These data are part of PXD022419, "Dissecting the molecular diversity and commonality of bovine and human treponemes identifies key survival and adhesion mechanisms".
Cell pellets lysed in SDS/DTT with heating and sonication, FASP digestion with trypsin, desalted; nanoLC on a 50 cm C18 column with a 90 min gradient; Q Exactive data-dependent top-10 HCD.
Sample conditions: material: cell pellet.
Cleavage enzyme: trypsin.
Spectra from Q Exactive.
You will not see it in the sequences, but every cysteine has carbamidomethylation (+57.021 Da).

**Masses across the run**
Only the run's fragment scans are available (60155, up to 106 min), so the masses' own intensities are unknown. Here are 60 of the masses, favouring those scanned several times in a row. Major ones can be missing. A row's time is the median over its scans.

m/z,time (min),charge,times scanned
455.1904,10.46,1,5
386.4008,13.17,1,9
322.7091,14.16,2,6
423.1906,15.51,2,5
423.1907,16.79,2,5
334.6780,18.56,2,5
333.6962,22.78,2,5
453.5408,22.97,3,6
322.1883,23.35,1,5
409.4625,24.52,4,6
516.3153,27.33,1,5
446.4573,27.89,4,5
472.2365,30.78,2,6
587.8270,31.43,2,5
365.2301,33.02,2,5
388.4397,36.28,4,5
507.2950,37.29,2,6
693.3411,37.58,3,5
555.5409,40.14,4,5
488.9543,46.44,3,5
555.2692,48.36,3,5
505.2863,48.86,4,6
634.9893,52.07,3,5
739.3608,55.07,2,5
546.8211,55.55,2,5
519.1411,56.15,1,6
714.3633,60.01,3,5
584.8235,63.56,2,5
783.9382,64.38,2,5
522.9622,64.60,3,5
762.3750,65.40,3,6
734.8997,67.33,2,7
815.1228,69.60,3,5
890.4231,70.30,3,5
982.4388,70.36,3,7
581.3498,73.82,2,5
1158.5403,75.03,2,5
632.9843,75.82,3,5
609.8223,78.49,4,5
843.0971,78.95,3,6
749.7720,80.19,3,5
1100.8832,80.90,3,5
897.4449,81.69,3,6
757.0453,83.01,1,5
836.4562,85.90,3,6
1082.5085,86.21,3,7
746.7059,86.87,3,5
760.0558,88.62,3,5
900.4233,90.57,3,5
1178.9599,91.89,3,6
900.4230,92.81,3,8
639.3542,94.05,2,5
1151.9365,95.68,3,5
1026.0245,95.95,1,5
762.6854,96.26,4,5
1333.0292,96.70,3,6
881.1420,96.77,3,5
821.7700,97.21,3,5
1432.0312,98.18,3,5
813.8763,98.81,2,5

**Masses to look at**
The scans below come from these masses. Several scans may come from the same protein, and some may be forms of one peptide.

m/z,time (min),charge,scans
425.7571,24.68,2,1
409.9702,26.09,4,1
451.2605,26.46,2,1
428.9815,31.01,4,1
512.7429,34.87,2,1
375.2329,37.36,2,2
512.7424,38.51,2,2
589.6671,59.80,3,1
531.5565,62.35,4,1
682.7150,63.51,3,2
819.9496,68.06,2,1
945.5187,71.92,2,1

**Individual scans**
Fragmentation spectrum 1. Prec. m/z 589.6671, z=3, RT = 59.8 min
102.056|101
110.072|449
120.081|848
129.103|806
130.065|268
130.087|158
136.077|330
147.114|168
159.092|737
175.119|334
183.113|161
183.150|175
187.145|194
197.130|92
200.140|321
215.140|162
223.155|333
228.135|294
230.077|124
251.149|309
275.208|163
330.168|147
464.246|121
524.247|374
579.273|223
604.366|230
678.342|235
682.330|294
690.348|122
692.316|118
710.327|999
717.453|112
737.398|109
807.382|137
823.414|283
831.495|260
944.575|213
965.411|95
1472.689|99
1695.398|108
Possible sequences:
- HIGTDWILNLSELKK [0.99]
Protein: Alpha-1,4 glucan phosphorylase (glgP, A0A0B7H314, Treponema phagedenis)
Fragment annotation:
102.056|101 [immonium E]
110.072|449 [immonium H]
120.081|848 [?]
129.103|806 [y1-18]
130.065|268 [?]
130.087|158 [y1-17]
136.077|330 [?]
147.114|168 [y1]
159.092|737 [immonium W]
175.119|334 [?]
183.113|161 [?]
183.150|175 [?]
187.145|194 [?]
197.130|92 [?]
200.140|321 [int. LN-28]
215.140|162 [?]
223.155|333 [a2]
228.135|294 [int. LN]
230.077|124 [?]
251.149|309 [b2]
275.208|163 [y2]
330.168|147 [int. LSE]
464.246|121 [?]
524.247|374 [b5]
579.273|223 [?]
604.366|230 [y5]
678.342|235 [?]
682.330|294 [a6]
690.348|122 [b12(2+)]
692.316|118 [b6-18]
710.327|999 [b6]
717.453|112 [y6]
737.398|109 [?]
807.382|137 [?]
823.414|283 [b7]
831.495|260 [y7]
944.575|213 [y8]
965.411|95 [?]
1472.689|99 [?]
1695.398|108 [?]

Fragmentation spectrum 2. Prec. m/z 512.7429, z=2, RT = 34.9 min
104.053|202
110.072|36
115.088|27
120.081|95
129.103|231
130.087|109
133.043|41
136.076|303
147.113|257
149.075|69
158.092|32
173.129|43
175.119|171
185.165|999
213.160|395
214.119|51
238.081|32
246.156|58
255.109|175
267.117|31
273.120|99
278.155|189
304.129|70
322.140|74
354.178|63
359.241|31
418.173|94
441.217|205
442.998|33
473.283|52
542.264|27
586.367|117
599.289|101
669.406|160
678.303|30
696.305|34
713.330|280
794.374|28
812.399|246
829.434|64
Possible sequences:
- M(ox)CMLNIAR [0.55]
- MCM(ox)LNIAR [0.35]
Protein: Alpha-1,4 glucan phosphorylase (glgP, A0A0B7H314, Treponema phagedenis)
Fragment annotation, taking the likeliest candidate:
104.053|202 [immonium M]
110.072|36 [?]
115.088|27 [?]
120.081|95 [?]
129.103|231 [?]
130.087|109 [?]
133.043|41 [immonium C(cam)]
136.076|303 [?]
147.113|257 [?]
149.075|69 [?]
158.092|32 [y1-17]
173.129|43 [?]
175.119|171 [y1]
185.165|999 [?]
213.160|395 [?]
214.119|51 [?]
238.081|32 [?]
246.156|58 [y2]
255.109|175 [?]
267.117|31 [?]
273.120|99 [?]
278.155|189 [?]
304.129|70 [?]
322.140|74 [?]
354.178|63 [?]
359.241|31 [y3]
418.173|94 [?]
441.217|205 [?]
442.998|33 [?]
473.283|52 [y4]
542.264|27 [?]
586.367|117 [y5]
599.289|101 [?]
669.406|160 [?]
678.303|30 [?]
696.305|34 [?]
713.330|280 [?]
794.374|28 [?]
812.399|246 [?]
829.434|64 [?]
Another precursor seems to contribute: VLVNGTYMK/2 at m/z 512.78, with 147.113 -> y1 | 213.160 -> b2 | 278.155 -> y2 | 441.217 -> y3 | 542.264 -> y4 | 599.289 -> y5 | 713.330 -> y6 | 812.399 -> y7

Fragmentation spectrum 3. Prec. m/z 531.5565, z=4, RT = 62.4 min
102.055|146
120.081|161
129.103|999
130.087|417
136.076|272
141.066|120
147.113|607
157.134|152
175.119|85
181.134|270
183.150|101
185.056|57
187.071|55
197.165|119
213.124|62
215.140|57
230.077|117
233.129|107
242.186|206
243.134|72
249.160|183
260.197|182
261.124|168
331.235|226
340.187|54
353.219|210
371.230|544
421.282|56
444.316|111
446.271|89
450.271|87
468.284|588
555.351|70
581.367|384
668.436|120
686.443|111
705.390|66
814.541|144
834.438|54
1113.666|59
Possible sequences:
- KLEPLADNEDALKELIAIK [0.99]
Protein: Alpha-1,4 glucan phosphorylase (glgP, A0A0B7H314, Treponema phagedenis)
Fragment annotation:
102.055|146 [immonium E]
120.081|161 [?]
129.103|999 [y1-18]
130.087|417 [y1-17]
136.076|272 [?]
141.066|120 [?]
147.113|607 [y1]
157.134|152 [?]
175.119|85 [?]
181.134|270 [?]
183.150|101 [?]
185.056|57 [?]
187.071|55 [int. AD]
197.165|119 [?]
213.124|62 [?]
215.140|57 [int. LE-28]
230.077|117 [int. DN]
233.129|107 [?]
242.186|206 [b2]
243.134|72 [int. LE]
249.160|183 [?]
260.197|182 [y2]
261.124|168 [?]
331.235|226 [y3]
340.187|54 [int. LEP]
353.219|210 [b3-18]
371.230|544 [b3]
421.282|56 [?]
444.316|111 [y4]
446.271|89 [?]
450.271|87 [b4-18]
468.284|588 [b4]
555.351|70 [?]
581.367|384 [b5]
668.436|120 [y6-18]
686.443|111 [y6]
705.390|66 [?]
814.541|144 [y7]
834.438|54 [?]
1113.666|59 [?]

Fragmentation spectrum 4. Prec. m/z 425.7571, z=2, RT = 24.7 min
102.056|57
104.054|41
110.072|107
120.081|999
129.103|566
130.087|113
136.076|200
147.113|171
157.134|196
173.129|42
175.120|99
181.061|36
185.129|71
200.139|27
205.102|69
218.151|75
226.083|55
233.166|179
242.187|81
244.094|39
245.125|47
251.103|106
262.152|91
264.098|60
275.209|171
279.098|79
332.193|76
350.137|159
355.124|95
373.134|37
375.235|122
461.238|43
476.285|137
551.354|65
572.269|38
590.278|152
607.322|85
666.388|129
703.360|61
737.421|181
Possible sequences:
- LADYLKK [0.99]
Protein: Alpha-1,4 glucan phosphorylase (glgP, A0A0B7H314, Treponema phagedenis)
Fragment annotation:
102.056|57 [?]
104.054|41 [?]
110.072|107 [?]
120.081|999 [?]
129.103|566 [y1-18]
130.087|113 [y1-17]
136.076|200 [immonium Y]
147.113|171 [y1]
157.134|196 [a2]
173.129|42 [?]
175.120|99 [?]
181.061|36 [?]
185.129|71 [b2]
200.139|27 [?]
205.102|69 [?]
218.151|75 [?]
226.083|55 [?]
233.166|179 [?]
242.187|81 [?]
244.094|39 [?]
245.125|47 [?]
251.103|106 [?]
262.152|91 [?]
264.098|60 [?]
275.209|171 [y2]
279.098|79 [?]
332.193|76 [?]
350.137|159 [int. ADY]
355.124|95 [?]
373.134|37 [?]
375.235|122 [?]
461.238|43 [?]
476.285|137 [?]
551.354|65 [y4]
572.269|38 [?]
590.278|152 [?]
607.322|85 [?]
666.388|129 [y5]
703.360|61 [?]
737.421|181 [y6]
Another precursor seems to contribute: FLEENAK/2 at m/z 425.72, with 218.151 -> y2 | 332.193 -> y3 | 461.238 -> y4 | 590.278 -> y5 | 703.360 -> y6

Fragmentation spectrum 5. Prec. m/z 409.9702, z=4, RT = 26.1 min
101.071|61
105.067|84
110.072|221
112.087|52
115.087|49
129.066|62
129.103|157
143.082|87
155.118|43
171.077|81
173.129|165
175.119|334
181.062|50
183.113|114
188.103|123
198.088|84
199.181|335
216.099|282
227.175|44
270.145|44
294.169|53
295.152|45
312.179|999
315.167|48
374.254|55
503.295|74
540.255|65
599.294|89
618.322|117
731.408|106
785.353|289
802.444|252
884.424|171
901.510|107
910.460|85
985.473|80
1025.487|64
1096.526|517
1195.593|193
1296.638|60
Possible sequences:
- LINTVADRVNNDHR [0.99]
Protein: Alpha-1,4 glucan phosphorylase (glgP, A0A0B7H314, Treponema phagedenis)
Fragment annotation:
101.071|61 [?]
105.067|84 [?]
110.072|221 [immonium H]
112.087|52 [immonium R-17]
115.087|49 [?]
129.066|62 [?]
129.103|157 [?]
143.082|87 [?]
155.118|43 [?]
171.077|81 [?]
173.129|165 [?]
175.119|334 [y1]
181.062|50 [?]
183.113|114 [?]
188.103|123 [int. NT-28]
198.088|84 [int. NT-18]
199.181|335 [a2]
216.099|282 [int. NT]
227.175|44 [b2]
270.145|44 [?]
294.169|53 [y2-18]
295.152|45 [y2-17]
312.179|999 [y2]
315.167|48 [int. NTV]
374.254|55 [?]
503.295|74 [?]
540.255|65 [y9-17(2+)]
599.294|89 [?]
618.322|117 [?]
731.408|106 [?]
785.353|289 [?]
802.444|252 [?]
884.424|171 [?]
901.510|107 [?]
910.460|85 [y7]
985.473|80 [?]
1025.487|64 [y8]
1096.526|517 [y9]
1195.593|193 [y10]
1296.638|60 [y11]
Another precursor seems to contribute: ISQVALDEARK/3 at m/z 410.57, with 374.254 -> y3 | 503.295 -> y4 | 618.322 -> y5 | 731.408 -> y6 | 802.444 -> y7 | 901.510 -> y8

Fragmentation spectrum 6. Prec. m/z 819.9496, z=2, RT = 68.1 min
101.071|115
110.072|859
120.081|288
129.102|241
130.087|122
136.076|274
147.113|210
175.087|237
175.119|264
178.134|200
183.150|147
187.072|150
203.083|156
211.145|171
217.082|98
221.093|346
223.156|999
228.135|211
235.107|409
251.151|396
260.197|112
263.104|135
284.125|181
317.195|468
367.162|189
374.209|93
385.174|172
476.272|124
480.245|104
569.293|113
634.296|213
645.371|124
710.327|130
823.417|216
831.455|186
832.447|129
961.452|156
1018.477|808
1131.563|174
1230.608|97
Against scan 1, this peptide measures about 128.09 Da lighter. The peaks in common include scan 1's b2, b6, b7 and y1. Shifted by that mass: scan 1's y5 to 476.272 (y4 here).
Possible sequences:
- HIGTDWILNLSELK [0.90]
Protein: Alpha-1,4 glucan phosphorylase (glgP, A0A0B7H314, Treponema phagedenis)
Fragment annotation:
101.071|115 [?]
110.072|859 [immonium H]
120.081|288 [?]
129.102|241 [y1-18]
130.087|122 [y1-17]
136.076|274 [?]
147.113|210 [y1]
175.087|237 [?]
175.119|264 [?]
178.134|200 [?]
183.150|147 [?]
187.072|150 [?]
203.083|156 [?]
211.145|171 [?]
217.082|98 [?]
221.093|346 [?]
223.156|999 [a2]
228.135|211 [?]
235.107|409 [?]
251.151|396 [b2]
260.197|112 [y2]
263.104|135 [?]
284.125|181 [?]
317.195|468 [?]
367.162|189 [?]
374.209|93 [?]
385.174|172 [?]
476.272|124 [y4]
480.245|104 [?]
569.293|113 [?]
634.296|213 [?]
645.371|124 [?]
710.327|130 [b6]
823.417|216 [b7]
831.455|186 [?]
832.447|129 [?]
961.452|156 [?]
1018.477|808 [?]
1131.563|174 [?]
1230.608|97 [?]
Another precursor seems to contribute: ADTPLYPADTIAVIGGGNVAMDAAR/3 at m/z 820.42, with 175.119 -> y1 | 187.072 -> b2 | 317.195 -> y3 | 385.174 -> b4 | 634.296 -> y6 | 961.452 -> y10 | 1018.477 -> y11 | 1131.563 -> y12

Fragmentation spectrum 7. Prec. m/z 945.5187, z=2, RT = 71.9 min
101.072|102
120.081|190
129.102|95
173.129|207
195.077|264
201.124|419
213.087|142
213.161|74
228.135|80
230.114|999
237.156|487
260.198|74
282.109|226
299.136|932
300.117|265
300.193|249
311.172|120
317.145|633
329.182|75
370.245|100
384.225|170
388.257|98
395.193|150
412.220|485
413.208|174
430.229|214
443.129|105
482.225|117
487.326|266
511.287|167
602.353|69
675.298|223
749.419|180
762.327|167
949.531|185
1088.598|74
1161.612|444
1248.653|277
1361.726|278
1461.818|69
Possible sequences:
- TQSIVISPDSIFDVQIK [0.99]
Protein: Alpha-1,4 glucan phosphorylase (glgP, A0A0B7H314, Treponema phagedenis)
Fragment annotation:
101.072|102 [immonium Q]
120.081|190 [immonium F]
129.102|95 [y1-18]
173.129|207 [int. SI-28]
195.077|264 [?]
201.124|419 [int. SI]
213.087|142 [b2-17]
213.161|74 [int. IV]
228.135|80 [int. VQ]
230.114|999 [b2]
237.156|487 [?]
260.198|74 [y2]
282.109|226 [?]
299.136|932 [b3-18]
300.117|265 [b3-17]
300.193|249 [int. SIV]
311.172|120 [int. QSI-18]
317.145|633 [b3]
329.182|75 [int. QSI]
370.245|100 [y3-18]
384.225|170 [?]
388.257|98 [y3]
395.193|150 [?]
412.220|485 [b4-18]
413.208|174 [b4-17]
430.229|214 [b4]
443.129|105 [?]
482.225|117 [?]
487.326|266 [y4]
511.287|167 [b5-18]
602.353|69 [y5]
675.298|223 [int. PDSIFD]
749.419|180 [y6]
762.327|167 [?]
949.531|185 [y8]
1088.598|74 [?]
1161.612|444 [y10]
1248.653|277 [y11]
1361.726|278 [y12]
1461.818|69 [?]

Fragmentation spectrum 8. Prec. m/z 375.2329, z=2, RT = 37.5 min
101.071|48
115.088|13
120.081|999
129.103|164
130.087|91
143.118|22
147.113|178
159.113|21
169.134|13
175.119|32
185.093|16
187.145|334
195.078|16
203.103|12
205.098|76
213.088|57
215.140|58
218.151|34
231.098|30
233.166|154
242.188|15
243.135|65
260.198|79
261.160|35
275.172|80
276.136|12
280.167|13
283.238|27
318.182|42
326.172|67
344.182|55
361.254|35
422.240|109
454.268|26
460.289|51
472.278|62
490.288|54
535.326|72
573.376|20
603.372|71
Possible sequences:
- TIIFGAK [0.99]
Protein: Alpha-1,4 glucan phosphorylase (glgP, A0A0B7H314, Treponema phagedenis)
Fragment annotation:
101.071|48 [?]
115.088|13 [?]
120.081|999 [immonium F]
129.103|164 [y1-18]
130.087|91 [y1-17]
143.118|22 [?]
147.113|178 [y1]
159.113|21 [?]
169.134|13 [?]
175.119|32 [?]
185.093|16 [?]
187.145|334 [a2]
195.078|16 [?]
203.103|12 [?]
205.098|76 [int. FG]
213.088|57 [?]
215.140|58 [b2]
218.151|34 [y2]
231.098|30 [?]
233.166|154 [int. IF-28]
242.188|15 [?]
243.135|65 [?]
260.198|79 [?]
261.160|35 [int. IF]
275.172|80 [y3]
276.136|12 [int. FGA]
280.167|13 [?]
283.238|27 [?]
318.182|42 [int. IFG]
326.172|67 [?]
344.182|55 [?]
361.254|35 [?]
422.240|109 [y4]
454.268|26 [?]
460.289|51 [?]
472.278|62 [?]
490.288|54 [?]
535.326|72 [y5]
573.376|20 [?]
603.372|71 [?]

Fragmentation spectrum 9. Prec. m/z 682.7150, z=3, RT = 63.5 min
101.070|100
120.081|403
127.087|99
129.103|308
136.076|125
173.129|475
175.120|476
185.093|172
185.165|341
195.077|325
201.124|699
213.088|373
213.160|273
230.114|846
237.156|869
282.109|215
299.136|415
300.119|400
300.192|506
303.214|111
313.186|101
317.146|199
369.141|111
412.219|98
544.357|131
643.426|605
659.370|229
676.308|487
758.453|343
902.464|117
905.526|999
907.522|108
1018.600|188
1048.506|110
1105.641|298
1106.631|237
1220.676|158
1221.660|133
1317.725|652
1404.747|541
Compared with scan 7, the neutral mass is about 156.10 Da heavier. Shared peaks include scan 7's b2 and b3. Moved by the same mass: that scan's y3 to 544.357 (y4 here), y4 to 643.426 (y5 here), y5 to 758.453 (y6 here), y6 to 905.526 (y7 here), y8 to 1105.641 (y9 here).
Possible sequences:
- TQSIVISPDSIFDVQIKR [0.99]
Protein: Alpha-1,4 glucan phosphorylase (glgP, A0A0B7H314, Treponema phagedenis)
Fragment annotation:
101.070|100 [immonium Q]
120.081|403 [immonium F]
127.087|99 [?]
129.103|308 [?]
136.076|125 [?]
173.129|475 [int. SI-28]
175.120|476 [y1]
185.093|172 [int. SP]
185.165|341 [int. IV-28]
195.077|325 [?]
201.124|699 [int. SI]
213.088|373 [b2-17]
213.160|273 [int. IV]
230.114|846 [b2]
237.156|869 [?]
282.109|215 [?]
299.136|415 [b3-18]
300.119|400 [b3-17]
300.192|506 [int. SIV]
303.214|111 [y2]
313.186|101 [?]
317.146|199 [b3]
369.141|111 [?]
412.219|98 [b4-18]
544.357|131 [y4]
643.426|605 [y5]
659.370|229 [y11(2+)]
676.308|487 [?]
758.453|343 [y6]
902.464|117 [?]
905.526|999 [y7]
907.522|108 [?]
1018.600|188 [y8]
1048.506|110 [?]
1105.641|298 [y9]
1106.631|237 [?]
1220.676|158 [y10]
1221.660|133 [?]
1317.725|652 [y11]
1404.747|541 [y12]

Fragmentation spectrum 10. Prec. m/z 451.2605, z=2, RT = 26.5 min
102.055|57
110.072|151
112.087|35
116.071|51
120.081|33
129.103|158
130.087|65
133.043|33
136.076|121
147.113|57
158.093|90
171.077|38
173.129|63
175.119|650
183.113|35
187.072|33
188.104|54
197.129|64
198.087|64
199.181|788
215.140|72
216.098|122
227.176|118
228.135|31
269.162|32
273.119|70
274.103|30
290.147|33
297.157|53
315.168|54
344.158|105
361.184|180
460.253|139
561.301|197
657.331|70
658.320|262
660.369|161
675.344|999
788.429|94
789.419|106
Relative to scan 5, the neutral mass is about 735.35 Da lighter. Recurring here: that scan's b2 and y1. Shifted by that mass: that scan's y8 to 290.147 (y2 here), y9 to 361.184 (y3 here), y10 to 460.253 (y4 here), y11 to 561.301 (y5 here).
Possible sequences:
- LINTVADR [0.99]
Protein: Alpha-1,4 glucan phosphorylase (glgP, A0A0B7H314, Treponema phagedenis)
Fragment annotation:
102.055|57 [?]
110.072|151 [?]
112.087|35 [immonium R-17]
116.071|51 [?]
120.081|33 [?]
129.103|158 [?]
130.087|65 [?]
133.043|33 [?]
136.076|121 [?]
147.113|57 [?]
158.093|90 [y1-17]
171.077|38 [?]
173.129|63 [?]
175.119|650 [y1]
183.113|35 [?]
187.072|33 [int. AD]
188.104|54 [int. NT-28]
197.129|64 [?]
198.087|64 [int. NT-18]
199.181|788 [a2]
215.140|72 [?]
216.098|122 [int. NT]
227.176|118 [b2]
228.135|31 [int. IN]
269.162|32 [?]
273.119|70 [y2-17]
274.103|30 [?]
290.147|33 [y2]
297.157|53 [int. NTV-18]
315.168|54 [int. NTV]
344.158|105 [y3-17]
361.184|180 [y3]
460.253|139 [y4]
561.301|197 [y5]
657.331|70 [y6-18]
658.320|262 [y6-17]
660.369|161 [?]
675.344|999 [y6]
788.429|94 [y7]
789.419|106 [?]

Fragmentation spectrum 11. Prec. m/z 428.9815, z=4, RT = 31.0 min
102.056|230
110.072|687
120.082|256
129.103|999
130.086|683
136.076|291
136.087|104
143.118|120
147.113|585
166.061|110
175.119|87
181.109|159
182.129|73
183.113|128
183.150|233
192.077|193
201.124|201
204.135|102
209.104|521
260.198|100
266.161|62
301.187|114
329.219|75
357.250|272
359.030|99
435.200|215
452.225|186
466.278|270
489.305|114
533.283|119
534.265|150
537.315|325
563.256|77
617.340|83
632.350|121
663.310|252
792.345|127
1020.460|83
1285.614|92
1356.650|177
Possible sequences:
- AHKDIEEVYRDPIK [0.90]
Protein: Alpha-1,4 glucan phosphorylase (glgP, A0A0B7H314, Treponema phagedenis)
Fragment annotation:
102.056|230 [immonium E]
110.072|687 [immonium H]
120.082|256 [?]
129.103|999 [y1-18]
130.086|683 [y1-17]
136.076|291 [immonium Y]
136.087|104 [?]
143.118|120 [?]
147.113|585 [y1]
166.061|110 [?]
175.119|87 [?]
181.109|159 [a2]
182.129|73 [?]
183.113|128 [?]
183.150|233 [?]
192.077|193 [?]
201.124|201 [?]
204.135|102 [?]
209.104|521 [b2]
260.198|100 [y2]
266.161|62 [int. HK]
301.187|114 [?]
329.219|75 [?]
357.250|272 [y3]
359.030|99 [?]
435.200|215 [b4-17]
452.225|186 [b4]
466.278|270 [?]
489.305|114 [?]
533.283|119 [?]
534.265|150 [b9-18(2+)]
537.315|325 [?]
563.256|77 [?]
617.340|83 [?]
632.350|121 [?]
663.310|252 [?]
792.345|127 [?]
1020.460|83 [?]
1285.614|92 [?]
1356.650|177 [b11]

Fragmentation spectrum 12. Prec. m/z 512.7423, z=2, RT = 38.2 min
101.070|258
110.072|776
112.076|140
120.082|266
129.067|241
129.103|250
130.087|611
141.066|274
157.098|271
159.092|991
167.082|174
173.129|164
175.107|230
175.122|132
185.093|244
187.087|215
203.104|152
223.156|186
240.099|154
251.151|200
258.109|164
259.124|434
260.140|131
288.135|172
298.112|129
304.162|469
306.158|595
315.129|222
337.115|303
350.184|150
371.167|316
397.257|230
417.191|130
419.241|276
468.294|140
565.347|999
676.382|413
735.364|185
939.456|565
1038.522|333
Possible sequences:
- M(ox)CMLNIAR [0.30]
- MCM(ox)LNIAR [0.25]
- other [0.45]
Protein: Alpha-1,4 glucan phosphorylase (glgP, A0A0B7H314, Treponema phagedenis), if the peptide is right
Fragment annotation, taking the likeliest candidate:
101.070|258 [?]
110.072|776 [?]
112.076|140 [?]
120.082|266 [?]
129.067|241 [?]
129.103|250 [?]
130.087|611 [?]
141.066|274 [?]
157.098|271 [?]
159.092|991 [?]
167.082|174 [?]
173.129|164 [?]
175.107|230 [?]
175.122|132 [y1]
185.093|244 [?]
187.087|215 [?]
203.104|152 [?]
223.156|186 [?]
240.099|154 [?]
251.151|200 [?]
258.109|164 [?]
259.124|434 [?]
260.140|131 [?]
288.135|172 [?]
298.112|129 [?]
304.162|469 [?]
306.158|595 [?]
315.129|222 [?]
337.115|303 [?]
350.184|150 [?]
371.167|316 [?]
397.257|230 [?]
417.191|130 [?]
419.241|276 [?]
468.294|140 [?]
565.347|999 [?]
676.382|413 [?]
735.364|185 [?]
939.456|565 [?]
1038.522|333 [?]
Another precursor seems to contribute: ANEQITWQPAHIK/3 at m/z 512.61, with 315.129 -> b3 | 397.257 -> y3 | 468.294 -> y4 | 565.347 -> y5

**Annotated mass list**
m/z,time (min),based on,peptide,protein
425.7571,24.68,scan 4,LADYLKK,glgP
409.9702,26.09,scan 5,LINTVADRVNNDHR,glgP
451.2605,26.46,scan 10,LINTVADR,glgP
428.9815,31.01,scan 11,AHKDIEEVYRDPIK,glgP
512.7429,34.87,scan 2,M(ox)CMLNIAR (site uncertain),glgP
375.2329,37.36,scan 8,TIIFGAK,glgP
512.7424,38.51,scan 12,M(ox)CMLNIAR (only a guess),"glgP, if the peptide is right"
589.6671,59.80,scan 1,HIGTDWILNLSELKK,glgP
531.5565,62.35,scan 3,KLEPLADNEDALKELIAIK,glgP
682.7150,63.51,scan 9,TQSIVISPDSIFDVQIKR,glgP
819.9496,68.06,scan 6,HIGTDWILNLSELK,glgP
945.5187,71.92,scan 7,TQSIVISPDSIFDVQIK,glgP

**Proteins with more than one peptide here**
- Scans 1, 2, 3, 4, 5, 6, 7, 8, 9, 10 and 11: 11 peptides of Alpha-1,4 glucan phosphorylase (glgP, A0A0B7H314, Treponema phagedenis). These scans cover residues 483-515, 522-546, 579-585, 599-612, 767-780 and 784-791 of its 817 residues. Scan 12 may belong here too.